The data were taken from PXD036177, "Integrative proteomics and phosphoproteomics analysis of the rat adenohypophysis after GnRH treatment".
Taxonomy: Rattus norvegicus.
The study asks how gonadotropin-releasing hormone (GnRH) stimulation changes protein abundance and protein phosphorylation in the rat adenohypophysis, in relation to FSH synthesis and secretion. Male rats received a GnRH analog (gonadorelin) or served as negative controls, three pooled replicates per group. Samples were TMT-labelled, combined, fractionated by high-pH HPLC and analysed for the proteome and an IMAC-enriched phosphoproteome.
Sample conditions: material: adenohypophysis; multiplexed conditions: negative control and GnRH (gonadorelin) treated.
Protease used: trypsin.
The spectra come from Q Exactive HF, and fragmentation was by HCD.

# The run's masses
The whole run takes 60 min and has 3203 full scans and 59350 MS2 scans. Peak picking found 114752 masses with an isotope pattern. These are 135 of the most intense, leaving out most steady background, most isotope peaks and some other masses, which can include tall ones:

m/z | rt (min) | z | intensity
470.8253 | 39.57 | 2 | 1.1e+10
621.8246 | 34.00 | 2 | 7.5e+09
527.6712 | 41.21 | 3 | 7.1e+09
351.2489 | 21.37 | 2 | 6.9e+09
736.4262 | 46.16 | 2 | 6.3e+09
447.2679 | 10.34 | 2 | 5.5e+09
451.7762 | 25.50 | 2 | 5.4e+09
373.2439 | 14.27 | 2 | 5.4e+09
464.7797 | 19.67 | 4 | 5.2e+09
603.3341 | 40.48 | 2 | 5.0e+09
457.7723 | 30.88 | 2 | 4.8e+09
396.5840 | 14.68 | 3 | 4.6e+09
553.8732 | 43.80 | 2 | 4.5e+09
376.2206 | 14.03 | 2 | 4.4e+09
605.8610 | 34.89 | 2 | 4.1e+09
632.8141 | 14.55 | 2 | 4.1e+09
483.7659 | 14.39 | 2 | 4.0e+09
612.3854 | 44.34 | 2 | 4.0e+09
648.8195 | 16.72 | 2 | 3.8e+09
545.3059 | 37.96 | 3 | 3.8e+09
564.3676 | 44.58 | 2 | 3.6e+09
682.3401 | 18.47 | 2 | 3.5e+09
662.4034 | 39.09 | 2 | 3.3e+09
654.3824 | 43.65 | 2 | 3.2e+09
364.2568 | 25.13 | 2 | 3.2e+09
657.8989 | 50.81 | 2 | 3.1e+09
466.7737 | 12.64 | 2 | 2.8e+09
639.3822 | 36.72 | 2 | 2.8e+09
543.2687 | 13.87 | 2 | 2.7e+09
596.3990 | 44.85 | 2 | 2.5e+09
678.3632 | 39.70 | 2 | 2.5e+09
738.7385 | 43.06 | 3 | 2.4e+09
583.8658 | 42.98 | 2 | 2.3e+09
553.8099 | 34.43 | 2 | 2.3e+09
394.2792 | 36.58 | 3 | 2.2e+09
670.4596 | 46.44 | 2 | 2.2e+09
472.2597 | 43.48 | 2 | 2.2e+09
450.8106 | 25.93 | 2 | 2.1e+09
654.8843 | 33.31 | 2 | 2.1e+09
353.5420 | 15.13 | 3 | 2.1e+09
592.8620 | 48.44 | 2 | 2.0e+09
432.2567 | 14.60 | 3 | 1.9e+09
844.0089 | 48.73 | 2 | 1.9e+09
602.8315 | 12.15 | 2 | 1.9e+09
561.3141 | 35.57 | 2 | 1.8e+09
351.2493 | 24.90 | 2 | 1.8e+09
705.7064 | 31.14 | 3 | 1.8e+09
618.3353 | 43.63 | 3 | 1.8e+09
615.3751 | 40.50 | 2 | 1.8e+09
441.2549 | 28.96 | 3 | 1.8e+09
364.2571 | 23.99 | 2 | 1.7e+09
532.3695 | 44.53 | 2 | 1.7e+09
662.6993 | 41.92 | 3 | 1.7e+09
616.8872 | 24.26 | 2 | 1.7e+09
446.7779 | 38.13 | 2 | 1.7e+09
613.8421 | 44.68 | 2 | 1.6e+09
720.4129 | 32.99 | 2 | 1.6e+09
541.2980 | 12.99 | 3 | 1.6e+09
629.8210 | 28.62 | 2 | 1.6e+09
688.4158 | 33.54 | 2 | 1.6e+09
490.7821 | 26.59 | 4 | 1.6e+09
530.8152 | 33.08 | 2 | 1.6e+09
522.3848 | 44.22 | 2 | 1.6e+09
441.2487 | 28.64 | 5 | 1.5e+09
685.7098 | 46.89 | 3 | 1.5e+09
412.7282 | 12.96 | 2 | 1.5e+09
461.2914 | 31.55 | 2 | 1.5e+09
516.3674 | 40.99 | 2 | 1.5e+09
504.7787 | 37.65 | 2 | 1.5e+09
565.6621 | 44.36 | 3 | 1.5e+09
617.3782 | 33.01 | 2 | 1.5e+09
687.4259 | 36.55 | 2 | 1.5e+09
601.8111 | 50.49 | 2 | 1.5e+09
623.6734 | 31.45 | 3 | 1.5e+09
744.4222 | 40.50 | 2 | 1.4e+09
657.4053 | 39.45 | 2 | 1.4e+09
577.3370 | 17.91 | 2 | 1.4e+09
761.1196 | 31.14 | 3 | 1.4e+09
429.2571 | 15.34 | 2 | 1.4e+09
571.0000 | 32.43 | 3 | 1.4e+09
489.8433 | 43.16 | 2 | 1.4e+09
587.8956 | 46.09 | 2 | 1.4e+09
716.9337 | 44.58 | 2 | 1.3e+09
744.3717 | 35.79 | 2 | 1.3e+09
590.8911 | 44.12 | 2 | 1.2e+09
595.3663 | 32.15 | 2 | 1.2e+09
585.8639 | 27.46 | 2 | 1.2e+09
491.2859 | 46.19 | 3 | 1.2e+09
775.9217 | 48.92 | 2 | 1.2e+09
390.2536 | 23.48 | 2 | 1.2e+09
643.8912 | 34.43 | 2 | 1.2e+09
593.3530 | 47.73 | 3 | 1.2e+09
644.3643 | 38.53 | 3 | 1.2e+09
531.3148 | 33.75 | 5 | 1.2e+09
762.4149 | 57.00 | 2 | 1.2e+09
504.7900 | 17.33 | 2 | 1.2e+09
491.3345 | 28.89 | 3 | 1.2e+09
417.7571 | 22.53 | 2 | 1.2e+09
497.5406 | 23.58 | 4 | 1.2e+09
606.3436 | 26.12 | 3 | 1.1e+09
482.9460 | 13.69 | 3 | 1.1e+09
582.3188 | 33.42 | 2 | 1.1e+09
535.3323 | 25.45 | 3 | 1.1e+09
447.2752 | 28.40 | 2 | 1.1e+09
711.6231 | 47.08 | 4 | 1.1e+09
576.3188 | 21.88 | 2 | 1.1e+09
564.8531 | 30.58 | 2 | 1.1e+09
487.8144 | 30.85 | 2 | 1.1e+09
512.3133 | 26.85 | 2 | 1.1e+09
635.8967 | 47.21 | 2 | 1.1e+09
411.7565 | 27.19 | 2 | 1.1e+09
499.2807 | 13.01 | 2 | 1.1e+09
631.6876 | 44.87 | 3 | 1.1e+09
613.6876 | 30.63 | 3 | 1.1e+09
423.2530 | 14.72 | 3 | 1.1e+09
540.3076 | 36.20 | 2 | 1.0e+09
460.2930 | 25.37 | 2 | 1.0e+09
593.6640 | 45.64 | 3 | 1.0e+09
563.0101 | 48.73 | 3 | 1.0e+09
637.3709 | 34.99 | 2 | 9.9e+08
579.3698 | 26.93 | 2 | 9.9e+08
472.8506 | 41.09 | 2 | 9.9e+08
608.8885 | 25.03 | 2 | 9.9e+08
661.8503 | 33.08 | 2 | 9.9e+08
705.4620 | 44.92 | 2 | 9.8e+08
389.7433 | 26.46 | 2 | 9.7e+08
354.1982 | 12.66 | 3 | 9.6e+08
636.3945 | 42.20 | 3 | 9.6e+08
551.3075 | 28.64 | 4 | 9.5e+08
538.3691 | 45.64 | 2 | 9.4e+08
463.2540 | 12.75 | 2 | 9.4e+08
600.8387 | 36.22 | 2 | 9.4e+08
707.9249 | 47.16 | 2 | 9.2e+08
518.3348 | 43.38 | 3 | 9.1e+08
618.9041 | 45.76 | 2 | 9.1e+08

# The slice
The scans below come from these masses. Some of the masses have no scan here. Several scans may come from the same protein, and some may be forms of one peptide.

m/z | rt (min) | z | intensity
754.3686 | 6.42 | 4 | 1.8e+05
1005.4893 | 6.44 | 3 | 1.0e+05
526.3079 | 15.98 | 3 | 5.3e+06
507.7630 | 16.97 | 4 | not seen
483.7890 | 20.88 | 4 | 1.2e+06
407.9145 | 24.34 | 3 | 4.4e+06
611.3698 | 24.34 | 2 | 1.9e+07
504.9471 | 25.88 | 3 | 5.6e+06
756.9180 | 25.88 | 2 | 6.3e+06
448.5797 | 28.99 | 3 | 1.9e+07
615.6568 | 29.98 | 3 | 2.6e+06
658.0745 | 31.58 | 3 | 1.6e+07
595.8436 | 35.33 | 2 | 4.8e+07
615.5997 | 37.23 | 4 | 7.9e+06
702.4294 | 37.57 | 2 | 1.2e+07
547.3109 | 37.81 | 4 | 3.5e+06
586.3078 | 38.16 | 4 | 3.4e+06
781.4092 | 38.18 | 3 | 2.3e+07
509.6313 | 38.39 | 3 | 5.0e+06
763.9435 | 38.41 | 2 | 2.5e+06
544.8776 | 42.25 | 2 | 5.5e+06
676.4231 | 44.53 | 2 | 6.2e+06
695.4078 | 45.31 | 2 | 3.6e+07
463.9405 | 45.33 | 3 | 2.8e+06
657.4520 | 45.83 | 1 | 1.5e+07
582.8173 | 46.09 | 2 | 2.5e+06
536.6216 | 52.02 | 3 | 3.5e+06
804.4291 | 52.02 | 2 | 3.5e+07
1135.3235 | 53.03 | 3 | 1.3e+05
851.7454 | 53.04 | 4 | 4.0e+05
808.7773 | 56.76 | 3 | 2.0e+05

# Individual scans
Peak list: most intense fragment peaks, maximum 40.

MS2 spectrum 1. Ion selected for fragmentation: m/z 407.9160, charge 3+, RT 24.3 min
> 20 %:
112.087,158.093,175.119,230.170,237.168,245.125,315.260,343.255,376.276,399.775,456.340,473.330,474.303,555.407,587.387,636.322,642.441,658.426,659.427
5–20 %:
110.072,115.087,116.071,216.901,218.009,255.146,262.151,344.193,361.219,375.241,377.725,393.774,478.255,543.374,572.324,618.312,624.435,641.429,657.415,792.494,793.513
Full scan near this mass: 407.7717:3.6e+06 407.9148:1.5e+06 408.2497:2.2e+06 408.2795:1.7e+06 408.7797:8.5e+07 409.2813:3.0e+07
Matches:
- (tmt)-M(ox)TASLPK(tmt) [90%]
From: Neuroendocrine convertase 1 (Pcsk1, P28840)
Identified fragments:
- 376.276: y(1)+
- 473.330: y(2)+
- 237.168: y(2)++
- 478.255: b(2)+
- 636.322: b(4)+
- 572.324: b(4)-CH4SO+
- 618.312: b(4)-H2O+
- 230.170: whole tag

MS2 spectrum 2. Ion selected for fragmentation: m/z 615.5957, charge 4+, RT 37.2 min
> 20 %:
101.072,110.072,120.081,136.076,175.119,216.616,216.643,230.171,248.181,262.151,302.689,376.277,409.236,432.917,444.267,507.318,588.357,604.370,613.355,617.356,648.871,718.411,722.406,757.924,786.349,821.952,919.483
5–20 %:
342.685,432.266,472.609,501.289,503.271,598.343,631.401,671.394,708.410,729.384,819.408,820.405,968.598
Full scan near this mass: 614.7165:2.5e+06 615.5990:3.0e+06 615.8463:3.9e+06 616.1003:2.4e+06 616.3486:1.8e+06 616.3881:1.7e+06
Matches:
- (tmt)-K(tmt)GEHLSDAFAQVNPMK(tmt) [90%]
From: Glutathione S-transferase theta-1 (Gstt1, Q01579)
Identified fragments:
- 376.277: y(1)+
- 507.318: y(2)+
- 604.370: y(3)+
- 302.689: y(3)++
- 718.411: y(4)+
- 613.355: b(7)++
- 648.871: b(8)++
- 432.917: b(8)+++
- 722.406: b(9)++
- 757.924: b(10)++
- 821.952: b(11)++
- 101.072: imm. Q
- 110.072: imm. H
- 120.081: imm. F
- 230.171: whole tag

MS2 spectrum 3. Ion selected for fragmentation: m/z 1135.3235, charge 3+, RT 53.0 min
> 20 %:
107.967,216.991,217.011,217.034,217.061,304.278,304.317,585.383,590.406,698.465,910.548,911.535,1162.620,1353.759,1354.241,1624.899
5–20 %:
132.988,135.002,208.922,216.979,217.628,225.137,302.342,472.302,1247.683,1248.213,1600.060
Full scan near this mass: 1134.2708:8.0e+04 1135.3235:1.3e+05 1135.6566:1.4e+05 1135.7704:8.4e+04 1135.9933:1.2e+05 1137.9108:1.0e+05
Matches:
- (tmt)-LELLPDTLLRPAPLLATGQPSGSEDLTK(tmt) [60%]
From: Nuclear receptor co-repressor 2 (Ncor2, A0A0G2JU91), if the peptide is right
Identified fragments:
- 590.406: y(3)+
- 1162.620: y(9)+
- 1247.683: y(22)++
- 1353.759: y(24)++
- 472.302: b(2)+
- 585.383: b(3)+
- 698.465: b(4)+
- 910.548: b(6)+

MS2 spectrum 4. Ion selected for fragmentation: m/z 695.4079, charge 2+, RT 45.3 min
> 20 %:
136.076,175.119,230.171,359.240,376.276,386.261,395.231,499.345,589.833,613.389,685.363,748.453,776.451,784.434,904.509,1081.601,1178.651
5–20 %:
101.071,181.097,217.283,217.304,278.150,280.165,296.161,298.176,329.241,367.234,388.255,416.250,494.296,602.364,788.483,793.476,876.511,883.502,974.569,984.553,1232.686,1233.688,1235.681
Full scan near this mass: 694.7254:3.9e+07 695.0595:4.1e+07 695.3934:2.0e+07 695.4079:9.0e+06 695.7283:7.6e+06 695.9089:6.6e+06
Matches:
- (tmt)-WWGLQNK(tmt) [90%]
From: Phosphatidylinositol transfer protein alpha isoform (Pitpna, P16446)
Identified fragments:
- 376.276: y(1)+
- 788.483: y(5)+
- 974.569: y(6)+
- 416.250: b(1)+
- 388.255: a(1)+
- 101.071: imm. Q
- 230.171: whole tag
Likely also present: (tmt)-VGINYQPPTVVPGGDLAR/3 at m/z 694.73, with y(1)+ 175.119, y(3)+ 359.240, b(2)+ 386.261, b(3)+ 499.345, b(4)+ 613.389, y(7)+ 685.363, b(5)+ 776.451, y(8)+ 784.434, y(9)+ 883.502, b(6)+ 904.509, y(10)+ 984.553, y(11)+ 1081.601, y(12)+ 1178.651

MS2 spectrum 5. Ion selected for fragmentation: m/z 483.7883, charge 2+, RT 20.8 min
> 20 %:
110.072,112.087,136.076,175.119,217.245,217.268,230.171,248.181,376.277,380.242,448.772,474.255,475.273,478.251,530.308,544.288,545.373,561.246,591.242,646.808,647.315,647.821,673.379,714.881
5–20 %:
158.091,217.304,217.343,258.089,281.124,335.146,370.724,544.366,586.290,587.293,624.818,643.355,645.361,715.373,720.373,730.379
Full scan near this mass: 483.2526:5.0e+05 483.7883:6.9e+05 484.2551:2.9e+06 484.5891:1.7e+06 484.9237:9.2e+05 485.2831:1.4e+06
Matches: unknown

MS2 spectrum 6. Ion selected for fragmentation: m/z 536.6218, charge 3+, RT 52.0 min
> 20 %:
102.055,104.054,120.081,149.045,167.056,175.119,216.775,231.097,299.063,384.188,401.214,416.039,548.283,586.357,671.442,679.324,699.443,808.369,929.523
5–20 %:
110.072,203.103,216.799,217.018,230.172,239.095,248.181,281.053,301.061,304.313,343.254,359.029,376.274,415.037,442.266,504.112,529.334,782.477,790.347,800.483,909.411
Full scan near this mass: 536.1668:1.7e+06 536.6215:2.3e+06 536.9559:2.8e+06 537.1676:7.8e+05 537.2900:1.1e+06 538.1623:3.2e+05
Matches:
- (tmt)-LWGLTEMFPER [99%]
From: Mitochondrial import receptor subunit TOM22 homolog (Tomm22, Q75Q41)
Identified fragments:
- 175.119: y(1)+
- 401.214: y(3)+
- 548.283: y(4)+
- 679.324: y(5)+
- 808.369: y(6)+
- 909.411: y(7)+
- 343.254: b(1)+
- 529.334: b(2)+
- 586.357: b(3)+
- 699.443: b(4)+
- 800.483: b(5)+
- 929.523: b(6)+
- 384.188: y(3)-NH3+
- 790.347: y(6)-H2O+
- 782.477: b(5)-H2O+
- 671.442: a(4)+
- 203.103: TE-CO internal
- 231.097: TE internal
- 102.055: imm. E
- 104.054: imm. M
- 120.081: imm. F
- 230.172: whole tag

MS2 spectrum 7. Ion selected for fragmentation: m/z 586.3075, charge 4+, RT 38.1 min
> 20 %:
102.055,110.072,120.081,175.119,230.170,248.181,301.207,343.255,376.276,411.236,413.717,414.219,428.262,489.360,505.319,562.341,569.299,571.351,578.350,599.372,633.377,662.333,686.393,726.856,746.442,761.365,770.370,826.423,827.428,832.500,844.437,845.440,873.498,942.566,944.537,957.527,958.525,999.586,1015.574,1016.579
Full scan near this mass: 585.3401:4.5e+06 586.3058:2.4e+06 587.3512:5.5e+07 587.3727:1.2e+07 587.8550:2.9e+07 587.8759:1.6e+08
Matches:
- (tmt)-YPYHSFIGEESVAAGEK(tmt) [99%]
From: Inositol-1-monophosphatase (Impa1, F1M978)
Identified fragments:
- 376.276: y(1)+
- 505.319: y(2)+
- 562.341: y(3)+
- 633.377: y(4)+
- 845.440: y(14)++
- 569.299: b(7)++
- 662.333: b(9)++
- 726.856: b(10)++
- 770.370: b(11)++
- 761.365: b(11)-H2O++
- 102.055: imm. E
- 110.072: imm. H
- 120.081: imm. F
- 230.170: whole tag

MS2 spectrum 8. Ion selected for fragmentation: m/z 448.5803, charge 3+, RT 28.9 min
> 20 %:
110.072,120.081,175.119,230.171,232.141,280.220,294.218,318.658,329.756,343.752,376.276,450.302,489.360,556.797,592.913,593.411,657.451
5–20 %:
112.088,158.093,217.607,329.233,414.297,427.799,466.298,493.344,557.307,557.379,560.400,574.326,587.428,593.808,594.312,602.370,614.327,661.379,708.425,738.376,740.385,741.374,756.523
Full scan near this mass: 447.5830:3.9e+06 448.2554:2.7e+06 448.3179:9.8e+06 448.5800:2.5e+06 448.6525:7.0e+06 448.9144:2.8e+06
Matches:
- (tmt)-VHIEIGPDGR + a sodium ion in place of a proton (+21.982 Da) (site open) [90%]
From: Heterogeneous nuclear ribonucleoprotein H2 (Hnrnph2, Q6AY09) (or a close relative)
Identified fragments:
- 175.119: y(1)+
- 232.141: y(2)+
- 318.658: y(6)++
- 466.298: b(2)+
- 708.425: b(4)+
- 556.797: b(8)++
- 158.093: y(1)-NH3+
- 110.072: imm. H
- 112.088: imm. R-NH3
- 230.171: whole tag

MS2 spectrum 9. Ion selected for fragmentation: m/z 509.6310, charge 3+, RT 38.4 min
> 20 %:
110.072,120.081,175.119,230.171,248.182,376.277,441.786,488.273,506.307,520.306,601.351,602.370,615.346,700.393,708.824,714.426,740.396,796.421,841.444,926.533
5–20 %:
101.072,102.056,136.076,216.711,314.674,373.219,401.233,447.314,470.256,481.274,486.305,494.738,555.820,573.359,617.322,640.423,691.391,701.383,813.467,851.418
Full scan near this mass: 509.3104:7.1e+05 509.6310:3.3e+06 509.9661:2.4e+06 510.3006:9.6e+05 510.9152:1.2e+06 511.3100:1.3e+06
Matches:
- (tmt)-ANGEVIVEIPTR [99%]
From: Neuroendocrine convertase 1 (Pcsk1, P28840)
Identified fragments:
- 175.119: y(1)+
- 373.219: y(3)+
- 486.305: y(4)+
- 615.346: y(5)+
- 714.426: y(6)+
- 700.393: b(5)+
- 813.467: b(6)+
- 102.056: imm. E
- 230.171: whole tag

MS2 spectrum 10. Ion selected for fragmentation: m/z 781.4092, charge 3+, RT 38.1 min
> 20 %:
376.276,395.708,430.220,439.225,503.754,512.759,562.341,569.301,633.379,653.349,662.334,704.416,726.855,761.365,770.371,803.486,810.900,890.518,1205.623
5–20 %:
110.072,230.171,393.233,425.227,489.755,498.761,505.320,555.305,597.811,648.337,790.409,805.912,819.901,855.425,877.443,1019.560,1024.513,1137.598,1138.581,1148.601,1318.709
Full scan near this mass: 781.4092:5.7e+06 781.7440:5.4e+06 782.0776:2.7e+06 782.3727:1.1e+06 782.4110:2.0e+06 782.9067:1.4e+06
The same neutral mass as scan 7, at another charge and at about the same time. The peaks in common include scan 7's b(7)++, b(9)++, b(10)++, b(11)++, y(1)+, y(2)+, y(3)+ and y(4)+.
Matches:
- (tmt)-YPYHSFIGEESVAAGEK(tmt) [99%]
From: Inositol-1-monophosphatase (Impa1, F1M978)
Identified fragments:
- 376.276: y(1)+
- 505.320: y(2)+
- 562.341: y(3)+
- 633.379: y(4)+
- 704.416: y(5)+
- 803.486: y(6)+
- 890.518: y(7)+
- 1019.560: y(8)+
- 1148.601: y(9)+
- 1205.623: y(10)+
- 1318.709: y(11)+
- 393.233: b(1)+
- 653.349: b(3)+
- 790.409: b(4)+
- 395.708: b(4)++
- 877.443: b(5)+
- 439.225: b(5)++
- 1024.513: b(6)+
- 512.759: b(6)++
- 1137.598: b(7)+
- 569.301: b(7)++
- 597.811: b(8)++
- 662.334: b(9)++
- 726.855: b(10)++
- 770.371: b(11)++
- 819.901: b(12)++
- 855.425: b(13)++
- 430.220: b(5)-H2O++
- 503.754: b(6)-H2O++
- 761.365: b(11)-H2O++
- 810.900: b(12)-H2O++
- 110.072: imm. H
- 230.171: whole tag

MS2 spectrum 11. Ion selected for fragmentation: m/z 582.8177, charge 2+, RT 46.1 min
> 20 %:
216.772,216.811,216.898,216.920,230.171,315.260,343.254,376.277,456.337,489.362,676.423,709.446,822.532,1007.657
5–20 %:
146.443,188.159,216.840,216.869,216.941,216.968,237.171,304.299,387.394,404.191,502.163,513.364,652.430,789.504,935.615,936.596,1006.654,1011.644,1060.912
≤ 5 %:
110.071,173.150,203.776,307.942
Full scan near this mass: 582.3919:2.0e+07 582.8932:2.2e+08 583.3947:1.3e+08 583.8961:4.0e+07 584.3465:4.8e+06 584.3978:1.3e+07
Matches: unknown

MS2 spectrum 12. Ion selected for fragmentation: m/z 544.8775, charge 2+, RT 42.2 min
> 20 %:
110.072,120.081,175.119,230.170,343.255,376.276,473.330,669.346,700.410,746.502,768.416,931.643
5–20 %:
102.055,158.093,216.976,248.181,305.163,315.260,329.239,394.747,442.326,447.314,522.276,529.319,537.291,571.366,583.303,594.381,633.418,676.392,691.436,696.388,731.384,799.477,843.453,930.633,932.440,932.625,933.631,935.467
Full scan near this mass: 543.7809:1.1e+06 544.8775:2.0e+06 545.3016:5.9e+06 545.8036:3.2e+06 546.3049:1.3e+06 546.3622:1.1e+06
Matches: no confident match
Seems to contain ions of: (tmt)-HSELFPPFAK(tmt)/3 at m/z 544.32, with y(1)+ 376.276, y(2)+ 447.314, b(3)+ 583.303, y(3)+ 594.381, y(4)+ 691.436, b(4)+ 696.388, b(5)+ 843.453

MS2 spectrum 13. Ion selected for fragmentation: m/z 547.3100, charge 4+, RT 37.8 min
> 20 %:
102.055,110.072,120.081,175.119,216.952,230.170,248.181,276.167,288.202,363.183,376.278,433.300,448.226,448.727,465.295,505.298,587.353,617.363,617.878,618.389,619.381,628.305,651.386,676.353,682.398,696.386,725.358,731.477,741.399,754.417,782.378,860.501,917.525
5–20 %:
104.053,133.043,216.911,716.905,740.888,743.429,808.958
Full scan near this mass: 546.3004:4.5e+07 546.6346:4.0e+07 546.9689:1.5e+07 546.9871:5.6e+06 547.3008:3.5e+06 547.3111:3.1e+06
Matches:
- (tmt)-K(tmt)N(deam)NIPFQMHTVELR [55%]
- (tmt)-K(tmt)NN(deam)IPFQMHTVELR [40%]
Same sequence; the site is what is uncertain.
From: Glutathione S-transferase theta-1 (Gstt1, Q01579)
Identified fragments for the first candidate:
- 175.119: y(1)+
- 288.202: y(2)+
- 617.363: y(5)+
- 754.417: y(6)+
- 465.295: b(4)++
- 587.353: b(6)++
- 651.386: b(7)++
- 716.905: b(8)++
- 102.055: imm. E
- 104.053: imm. M
- 110.072: imm. H
- 120.081: imm. F
- 230.170: whole tag

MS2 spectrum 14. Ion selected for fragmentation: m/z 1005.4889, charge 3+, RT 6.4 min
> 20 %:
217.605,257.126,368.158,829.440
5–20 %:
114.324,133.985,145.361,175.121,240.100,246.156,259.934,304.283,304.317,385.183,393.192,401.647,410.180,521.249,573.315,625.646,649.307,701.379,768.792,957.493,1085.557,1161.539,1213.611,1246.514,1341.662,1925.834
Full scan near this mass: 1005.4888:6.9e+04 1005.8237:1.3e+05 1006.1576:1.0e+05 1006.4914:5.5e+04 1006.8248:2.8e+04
Matches:
- (tmt)-SQQQQQQQQQQQQQQQQQQM(ox)AR [99%]
From: Nuclear receptor co-repressor 2 (Ncor2, A0A0G2JU91)
Identified fragments:
- 175.121: y(1)+
- 246.156: y(2)+
- 393.192: y(3)+
- 521.249: y(4)+
- 649.307: y(5)+
- 1161.539: y(9)+
- 573.315: b(3)+
- 701.379: b(4)+
- 829.440: b(5)+
- 957.493: b(6)+
- 1085.557: b(7)+
- 1213.611: b(8)+
- 1341.662: b(9)+
- 385.183: QQQ internal

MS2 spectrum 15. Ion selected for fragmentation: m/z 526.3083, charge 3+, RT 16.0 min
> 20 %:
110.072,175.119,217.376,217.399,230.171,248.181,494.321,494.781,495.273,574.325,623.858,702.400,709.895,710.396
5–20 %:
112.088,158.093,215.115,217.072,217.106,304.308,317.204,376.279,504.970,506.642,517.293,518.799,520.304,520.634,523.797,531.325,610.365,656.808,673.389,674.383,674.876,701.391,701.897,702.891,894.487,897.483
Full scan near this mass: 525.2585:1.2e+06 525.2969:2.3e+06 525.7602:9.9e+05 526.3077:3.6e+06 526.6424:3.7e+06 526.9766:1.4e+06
Matches:
- (tmt)-SNEK(tmt)ETVVGR [99%]
From: Cation-dependent mannose-6-phosphate receptor (M6pr, Q6AY20)
Identified fragments:
- 175.119: y(1)+
- 531.325: y(5)+
- 317.204: b(1)+
- 523.797: b(5)++
- 574.325: b(6)++
- 623.858: b(7)++
- 673.389: b(8)++
- 701.897: b(9)++
- 158.093: y(1)-NH3+
- 215.115: y(2)-NH3+
- 520.304: precursor-H2O+++
- 520.634: precursor-NH3+++
- 112.088: imm. R-NH3
- 230.171: whole tag
- 702.400: b(9)++ isotope

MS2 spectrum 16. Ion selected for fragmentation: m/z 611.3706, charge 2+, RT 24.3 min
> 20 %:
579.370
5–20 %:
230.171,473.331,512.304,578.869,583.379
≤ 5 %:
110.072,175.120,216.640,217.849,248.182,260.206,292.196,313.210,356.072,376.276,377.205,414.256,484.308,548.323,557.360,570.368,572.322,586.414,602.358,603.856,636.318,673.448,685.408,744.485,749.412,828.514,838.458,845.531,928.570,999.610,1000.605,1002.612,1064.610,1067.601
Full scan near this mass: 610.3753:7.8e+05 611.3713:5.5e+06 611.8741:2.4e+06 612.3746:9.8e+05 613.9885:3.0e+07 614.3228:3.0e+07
Same neutral mass as scan 1, at another charge and at about the same time. Shared peaks include scan 1's b(4)+, y(1)+ and y(2)+.
Matches:
- (tmt)-M(ox)TASLPK(tmt) [99%]
From: Neuroendocrine convertase 1 (Pcsk1, P28840)
Identified fragments:
- 376.276: y(1)+
- 473.331: y(2)+
- 586.414: y(3)+
- 673.448: y(4)+
- 744.485: y(5)+
- 845.531: y(6)+
- 377.205: b(1)+
- 636.318: b(4)+
- 749.412: b(5)+
- 828.514: y(6)-NH3+
- 414.256: b(2)-CH4SO+
- 572.322: b(4)-CH4SO+
- 685.408: b(5)-CH4SO+
- 579.370: precursor-CH4SO++
- 602.358: precursor-H2O++
- 230.171: whole tag

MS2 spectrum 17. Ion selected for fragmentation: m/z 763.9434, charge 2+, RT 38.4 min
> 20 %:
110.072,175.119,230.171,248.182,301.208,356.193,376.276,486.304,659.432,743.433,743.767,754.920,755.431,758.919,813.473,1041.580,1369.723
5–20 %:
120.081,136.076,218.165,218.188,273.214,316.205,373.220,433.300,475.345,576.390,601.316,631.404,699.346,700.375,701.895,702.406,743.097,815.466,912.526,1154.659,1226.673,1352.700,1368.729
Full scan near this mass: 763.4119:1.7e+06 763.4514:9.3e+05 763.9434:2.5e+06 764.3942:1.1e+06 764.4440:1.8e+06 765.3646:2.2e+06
The same neutral mass as scan 9, at another charge and at about the same time. Recurring here: scan 9's b(6)+, y(1)+, y(3)+ and y(4)+.
Matches:
- (tmt)-ANGEVIVEIPTR [99%]
From: Neuroendocrine convertase 1 (Pcsk1, P28840)
Identified fragments:
- 175.119: y(1)+
- 373.220: y(3)+
- 486.304: y(4)+
- 1226.673: y(11)+
- 301.208: b(1)+
- 601.316: b(4)+
- 813.473: b(6)+
- 1041.580: b(8)+
- 1154.659: b(9)+
- 356.193: y(3)-NH3+
- 273.214: a(1)+
- 755.431: precursor-NH3++
- 230.171: whole tag

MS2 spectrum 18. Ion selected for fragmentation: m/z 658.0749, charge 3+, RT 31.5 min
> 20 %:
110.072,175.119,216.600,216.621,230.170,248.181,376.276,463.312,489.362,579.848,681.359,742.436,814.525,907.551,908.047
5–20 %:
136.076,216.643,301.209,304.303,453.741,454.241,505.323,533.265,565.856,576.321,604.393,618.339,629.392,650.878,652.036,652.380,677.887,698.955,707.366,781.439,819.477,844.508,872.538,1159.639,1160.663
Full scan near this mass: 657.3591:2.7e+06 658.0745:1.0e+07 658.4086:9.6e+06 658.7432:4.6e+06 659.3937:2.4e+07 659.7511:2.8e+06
Matches:
- (tmt)-ASTSPQK(tmt)PLDLK(tmt) [99%]
From: Nuclear receptor co-repressor 2 (Ncor2, A0A0G2JU91)
Identified fragments:
- 376.276: y(1)+
- 489.362: y(2)+
- 604.393: y(3)+
- 814.525: y(5)+
- 698.955: y(8)++
- 301.209: b(1)+
- 576.321: b(4)+
- 579.848: b(7)++
- 742.436: b(10)++
- 230.170: whole tag

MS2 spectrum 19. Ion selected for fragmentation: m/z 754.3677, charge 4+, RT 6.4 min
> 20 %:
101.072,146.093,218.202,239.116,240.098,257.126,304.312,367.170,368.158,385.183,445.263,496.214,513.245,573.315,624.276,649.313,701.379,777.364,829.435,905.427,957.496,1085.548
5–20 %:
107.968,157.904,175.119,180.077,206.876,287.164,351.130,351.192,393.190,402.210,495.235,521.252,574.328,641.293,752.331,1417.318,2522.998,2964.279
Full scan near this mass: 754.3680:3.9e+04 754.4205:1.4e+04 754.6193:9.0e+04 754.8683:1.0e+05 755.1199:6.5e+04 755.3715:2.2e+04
Same neutral mass as scan 14, at another charge and at about the same time. The peaks in common include scan 14's b(4)+, b(5)+, b(6)+, b(7)+, y(1)+, y(3)+, y(4)+ and y(5)+.
Matches:
- (tmt)-SQQQQQQQQQQQQQQQQQQM(ox)AR [99%]
From: Nuclear receptor co-repressor 2 (Ncor2, A0A0G2JU91)
Identified fragments:
- 175.119: y(1)+
- 393.190: y(3)+
- 521.252: y(4)+
- 649.313: y(5)+
- 777.364: y(6)+
- 905.427: y(7)+
- 445.263: b(2)+
- 573.315: b(3)+
- 701.379: b(4)+
- 829.435: b(5)+
- 957.496: b(6)+
- 1085.548: b(7)+
- 385.183: QQQ internal
- 513.245: QQQQ internal
- 101.072: imm. Q

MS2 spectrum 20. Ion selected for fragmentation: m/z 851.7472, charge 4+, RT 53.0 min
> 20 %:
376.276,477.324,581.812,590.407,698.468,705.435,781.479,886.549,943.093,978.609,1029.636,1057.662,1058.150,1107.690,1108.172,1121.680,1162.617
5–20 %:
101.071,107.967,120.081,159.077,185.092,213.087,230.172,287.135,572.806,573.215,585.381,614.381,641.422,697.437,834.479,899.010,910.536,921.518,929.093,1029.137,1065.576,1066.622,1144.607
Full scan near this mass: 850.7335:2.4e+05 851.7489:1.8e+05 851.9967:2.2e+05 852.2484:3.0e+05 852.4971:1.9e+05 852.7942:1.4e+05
Matches:
- (tmt)-LELLPDTLLRPAPLLATGQPSGSEDLTK(tmt) [99%]
From: Nuclear receptor co-repressor 2 (Ncor2, A0A0G2JU91)
Identified fragments:
- 376.276: y(1)+
- 477.324: y(2)+
- 590.407: y(3)+
- 705.435: y(4)+
- 834.479: y(5)+
- 921.518: y(6)+
- 1065.576: y(8)+
- 1162.617: y(9)+
- 581.812: y(9)++
- 585.381: b(3)+
- 698.468: b(4)+
- 910.536: b(6)+
- 697.437: b(10)++
- 781.479: b(12)++
- 886.549: b(14)++
- 943.093: b(15)++
- 978.609: b(16)++
- 1029.137: b(17)++
- 1121.680: b(19)++
- 1144.607: y(9)-H2O+
- 572.806: y(9)-H2O++
- 159.077: TG internal
- 185.092: PS internal
- 213.087: PD internal
- 287.135: TGQ internal
- 573.215: PSGSED internal
- 101.071: imm. Q
- 230.172: whole tag
- 1029.636: b(17)++ isotope

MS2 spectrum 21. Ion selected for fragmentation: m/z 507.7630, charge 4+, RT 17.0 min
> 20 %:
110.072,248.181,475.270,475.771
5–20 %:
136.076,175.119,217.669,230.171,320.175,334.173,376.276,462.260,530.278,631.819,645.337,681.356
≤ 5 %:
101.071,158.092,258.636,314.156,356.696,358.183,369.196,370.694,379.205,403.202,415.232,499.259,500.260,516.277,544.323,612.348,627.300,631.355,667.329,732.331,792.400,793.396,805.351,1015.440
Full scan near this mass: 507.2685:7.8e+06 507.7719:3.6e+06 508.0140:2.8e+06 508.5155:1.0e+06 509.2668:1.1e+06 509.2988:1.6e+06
Matches: no reliable match

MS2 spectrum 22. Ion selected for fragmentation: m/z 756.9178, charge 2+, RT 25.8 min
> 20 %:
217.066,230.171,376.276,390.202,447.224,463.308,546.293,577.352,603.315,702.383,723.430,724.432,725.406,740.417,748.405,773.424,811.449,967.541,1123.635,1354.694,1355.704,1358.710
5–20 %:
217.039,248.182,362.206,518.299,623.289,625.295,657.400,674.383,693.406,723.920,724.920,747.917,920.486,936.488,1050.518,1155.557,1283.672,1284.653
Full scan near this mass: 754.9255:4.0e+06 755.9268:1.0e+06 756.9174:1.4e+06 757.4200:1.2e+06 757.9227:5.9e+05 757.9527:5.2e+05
Matches:
- (tmt)-C(cam)GVGVAYNSK(tmt) [99%]
From: Neuroendocrine convertase 1 (Pcsk1, P28840) (or a close relative)
Identified fragments:
- 376.276: y(1)+
- 463.308: y(2)+
- 577.352: y(3)+
- 740.417: y(4)+
- 811.449: y(5)+
- 967.541: y(7)+
- 1123.635: y(9)+
- 390.202: b(1)+
- 447.224: b(2)+
- 546.293: b(3)+
- 603.315: b(4)+
- 702.383: b(5)+
- 773.424: b(6)+
- 936.488: b(7)+
- 1050.518: b(8)+
- 362.206: a(1)+
- 518.299: a(3)+
- 674.383: a(5)+
- 747.917: precursor-H2O++
- 748.405: precursor-NH3++
- 230.171: whole tag

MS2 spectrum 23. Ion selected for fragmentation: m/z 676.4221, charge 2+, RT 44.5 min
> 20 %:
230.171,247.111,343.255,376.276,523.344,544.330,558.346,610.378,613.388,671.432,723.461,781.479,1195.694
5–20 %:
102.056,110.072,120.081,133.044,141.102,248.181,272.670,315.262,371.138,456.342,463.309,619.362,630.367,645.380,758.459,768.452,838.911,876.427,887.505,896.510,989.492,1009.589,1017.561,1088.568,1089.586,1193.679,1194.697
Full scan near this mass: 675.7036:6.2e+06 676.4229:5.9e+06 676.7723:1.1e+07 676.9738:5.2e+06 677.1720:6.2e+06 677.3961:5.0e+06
Matches:
- (tmt)-LLQSAFSK(tmt) [99%]
From: Neuroendocrine convertase 1 (Pcsk1, P28840)
Identified fragments:
- 376.276: y(1)+
- 463.309: y(2)+
- 610.378: y(3)+
- 768.452: y(5)+
- 896.510: y(6)+
- 1009.589: y(7)+
- 343.255: b(1)+
- 456.342: b(2)+
- 671.432: b(4)+
- 315.262: a(1)+
- 120.081: imm. F
- 230.171: whole tag

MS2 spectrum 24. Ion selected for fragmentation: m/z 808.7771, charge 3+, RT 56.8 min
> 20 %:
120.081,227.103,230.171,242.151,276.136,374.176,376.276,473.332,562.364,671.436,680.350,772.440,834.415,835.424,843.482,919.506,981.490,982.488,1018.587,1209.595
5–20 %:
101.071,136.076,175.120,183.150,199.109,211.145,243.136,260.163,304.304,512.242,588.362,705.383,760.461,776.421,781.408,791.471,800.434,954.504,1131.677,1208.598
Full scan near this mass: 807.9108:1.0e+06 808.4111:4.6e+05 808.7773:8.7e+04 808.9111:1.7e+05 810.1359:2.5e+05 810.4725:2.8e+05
Matches:
- (tmt)-GLSDFLGVISDTFAPSPDK(tmt) [90%]
From: BSD domain containing 1 (Bsdc1, A0A8I6AS17)
Identified fragments:
- 376.276: y(1)+
- 588.362: y(3)+
- 772.440: y(5)+
- 843.482: y(6)+
- 919.506: b(7)+
- 1018.587: b(8)+
- 1131.677: b(9)+
- 120.081: imm. F
- 230.171: whole tag

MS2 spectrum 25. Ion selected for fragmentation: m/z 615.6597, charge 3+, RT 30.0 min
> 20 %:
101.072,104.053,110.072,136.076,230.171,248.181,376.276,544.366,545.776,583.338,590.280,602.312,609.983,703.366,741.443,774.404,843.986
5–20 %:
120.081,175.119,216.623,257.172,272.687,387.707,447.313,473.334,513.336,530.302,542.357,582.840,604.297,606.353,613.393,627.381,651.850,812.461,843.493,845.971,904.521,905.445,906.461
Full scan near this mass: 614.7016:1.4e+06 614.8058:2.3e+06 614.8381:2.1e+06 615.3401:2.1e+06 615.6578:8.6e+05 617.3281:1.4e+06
Matches:
- (tmt)-CAGEIAMQANNHK(tmt) [99%]
From: Neuroendocrine convertase 1 (Pcsk1, P28840)
Identified fragments:
- 376.276: y(1)+
- 513.336: y(2)+
- 257.172: y(2)++
- 627.381: y(3)+
- 812.461: y(5)+
- 590.280: b(4)+
- 703.366: b(5)+
- 774.404: b(6)+
- 905.445: b(7)+
- 609.983: precursor-NH3+++
- 101.072: imm. Q
- 104.053: imm. M
- 110.072: imm. H
- 230.171: whole tag

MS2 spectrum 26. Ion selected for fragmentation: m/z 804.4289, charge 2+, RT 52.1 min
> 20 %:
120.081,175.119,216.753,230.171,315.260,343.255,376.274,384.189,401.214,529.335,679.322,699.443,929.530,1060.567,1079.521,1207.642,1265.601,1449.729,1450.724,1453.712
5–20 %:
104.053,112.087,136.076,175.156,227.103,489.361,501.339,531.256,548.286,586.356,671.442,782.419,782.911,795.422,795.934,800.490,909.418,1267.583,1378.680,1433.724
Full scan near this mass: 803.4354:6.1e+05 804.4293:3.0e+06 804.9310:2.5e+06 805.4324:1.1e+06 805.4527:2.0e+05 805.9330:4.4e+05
Same neutral mass as scan 6, in a different charge state and at about the same time. The peaks in common include scan 6's b(4)+, b(5)+, b(6)+, y(1)+, y(3)+, y(4)+, y(5)+ and y(7)+.
Matches:
- (tmt)-LWGLTEMFPER [99%]
From: Mitochondrial import receptor subunit TOM22 homolog (Tomm22, Q75Q41)
Identified fragments:
- 175.119: y(1)+
- 401.214: y(3)+
- 548.286: y(4)+
- 679.322: y(5)+
- 909.418: y(7)+
- 1079.521: y(9)+
- 1265.601: y(10)+
- 343.255: b(1)+
- 529.335: b(2)+
- 586.356: b(3)+
- 699.443: b(4)+
- 800.490: b(5)+
- 929.530: b(6)+
- 1060.567: b(7)+
- 1207.642: b(8)+
- 1433.724: b(10)+
- 384.189: y(3)-NH3+
- 531.256: y(4)-NH3+
- 315.260: a(1)+
- 501.339: a(2)+
- 671.442: a(4)+
- 795.422: precursor-H2O++
- 227.103: PE internal
- 104.053: imm. M
- 112.087: imm. R-NH3
- 120.081: imm. F
- 230.171: whole tag

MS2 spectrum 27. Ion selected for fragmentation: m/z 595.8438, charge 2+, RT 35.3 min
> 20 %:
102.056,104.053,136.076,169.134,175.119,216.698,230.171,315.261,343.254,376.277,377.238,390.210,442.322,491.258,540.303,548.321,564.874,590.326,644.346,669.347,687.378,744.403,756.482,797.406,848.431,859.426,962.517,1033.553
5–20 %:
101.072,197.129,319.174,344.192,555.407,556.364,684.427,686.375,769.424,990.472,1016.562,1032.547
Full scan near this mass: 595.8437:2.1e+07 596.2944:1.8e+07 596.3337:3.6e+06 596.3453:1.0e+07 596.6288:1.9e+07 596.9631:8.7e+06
Matches:
- (tmt)-IVLSNMER [99%]
From: Inositol-1-monophosphatase (Impa1, F1M978)
Identified fragments:
- 175.119: y(1)+
- 848.431: y(7)+
- 343.254: b(1)+
- 442.322: b(2)+
- 555.407: b(3)+
- 756.482: b(5)+
- 1016.562: b(7)+
- 315.261: a(1)+
- 102.056: imm. E
- 104.053: imm. M
- 230.171: whole tag

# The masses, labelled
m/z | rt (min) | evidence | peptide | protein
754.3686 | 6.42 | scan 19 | (tmt)-SQQQQQQQQQQQQQQQQQQM(ox)AR | Ncor2
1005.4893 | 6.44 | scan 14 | (tmt)-SQQQQQQQQQQQQQQQQQQM(ox)AR | Ncor2
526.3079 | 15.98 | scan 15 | (tmt)-SNEK(tmt)ETVVGR | M6pr
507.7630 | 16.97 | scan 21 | not assigned | -
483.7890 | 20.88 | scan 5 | not assigned | -
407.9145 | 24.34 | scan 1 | (tmt)-M(ox)TASLPK(tmt) | Pcsk1
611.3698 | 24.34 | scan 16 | (tmt)-M(ox)TASLPK(tmt) | Pcsk1
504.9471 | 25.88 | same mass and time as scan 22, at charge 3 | (tmt)-C(cam)GVGVAYNSK(tmt) | Pcsk1 (or a close relative)
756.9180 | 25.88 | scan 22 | (tmt)-C(cam)GVGVAYNSK(tmt) | Pcsk1 (or a close relative)
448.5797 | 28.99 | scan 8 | (tmt)-VHIEIGPDGR with a sodium ion in place of a proton (+21.982 Da) (unlocalised) | Hnrnph2 (or a close relative)
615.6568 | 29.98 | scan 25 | (tmt)-CAGEIAMQANNHK(tmt) | Pcsk1
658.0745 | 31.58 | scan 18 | (tmt)-ASTSPQK(tmt)PLDLK(tmt) | Ncor2
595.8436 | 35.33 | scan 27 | (tmt)-IVLSNMER | Impa1
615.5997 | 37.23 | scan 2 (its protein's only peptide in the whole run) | (tmt)-K(tmt)GEHLSDAFAQVNPMK(tmt) | Gstt1 (rests on one peptide)
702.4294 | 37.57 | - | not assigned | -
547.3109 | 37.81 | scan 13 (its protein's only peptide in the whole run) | (tmt)-K(tmt)N(deam)NIPFQMHTVELR (site uncertain) | Gstt1 (rests on one peptide)
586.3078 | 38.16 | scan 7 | (tmt)-YPYHSFIGEESVAAGEK(tmt) | Impa1
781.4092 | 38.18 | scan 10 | (tmt)-YPYHSFIGEESVAAGEK(tmt) | Impa1
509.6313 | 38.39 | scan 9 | (tmt)-ANGEVIVEIPTR | Pcsk1
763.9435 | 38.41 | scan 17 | (tmt)-ANGEVIVEIPTR | Pcsk1
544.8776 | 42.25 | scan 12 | not assigned | -
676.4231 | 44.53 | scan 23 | (tmt)-LLQSAFSK(tmt) | Pcsk1
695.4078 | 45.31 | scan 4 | (tmt)-WWGLQNK(tmt) | Pitpna
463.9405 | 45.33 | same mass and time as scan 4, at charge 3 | (tmt)-WWGLQNK(tmt) | Pitpna
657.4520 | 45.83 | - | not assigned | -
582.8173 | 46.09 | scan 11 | not assigned | -
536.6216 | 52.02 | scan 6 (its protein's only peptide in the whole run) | (tmt)-LWGLTEMFPER | Tomm22 (rests on one peptide)
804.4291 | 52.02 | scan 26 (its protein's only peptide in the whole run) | (tmt)-LWGLTEMFPER | Tomm22 (rests on one peptide)
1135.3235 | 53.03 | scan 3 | (tmt)-LELLPDTLLRPAPLLATGQPSGSEDLTK(tmt) (uncertain) | Ncor2, if the peptide is right
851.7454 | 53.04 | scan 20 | (tmt)-LELLPDTLLRPAPLLATGQPSGSEDLTK(tmt) | Ncor2
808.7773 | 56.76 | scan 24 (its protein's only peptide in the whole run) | (tmt)-GLSDFLGVISDTFAPSPDK(tmt) | Bsdc1 (rests on one peptide)

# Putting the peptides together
- Scans 1, 9, 16, 17, 22, 23 and 25: 5 peptides of Neuroendocrine convertase 1 (Pcsk1, P28840). These scans cover residues 137-143, 212-234, 481-492 and 670-677 of its 752 residues. 1 of the peptides could also come from a close relative.
- Scans 2 and 13: 2 peptides of Glutathione S-transferase theta-1 (Gstt1, Q01579). These scans cover residues 23-52 of its 240 residues.
- Scans 7, 10 and 27: 2 peptides of Inositol-1-monophosphatase (Impa1, F1M978). These scans cover residues 115-131 and 227-234 of its 330 residues.
- Scans 14, 18, 19 and 20: 3 peptides of Nuclear receptor co-repressor 2 (Ncor2, A0A0G2JU91). These scans cover residues 110-137, 493-514 and 957-968 of its 2546 residues. Scan 3 may belong here too.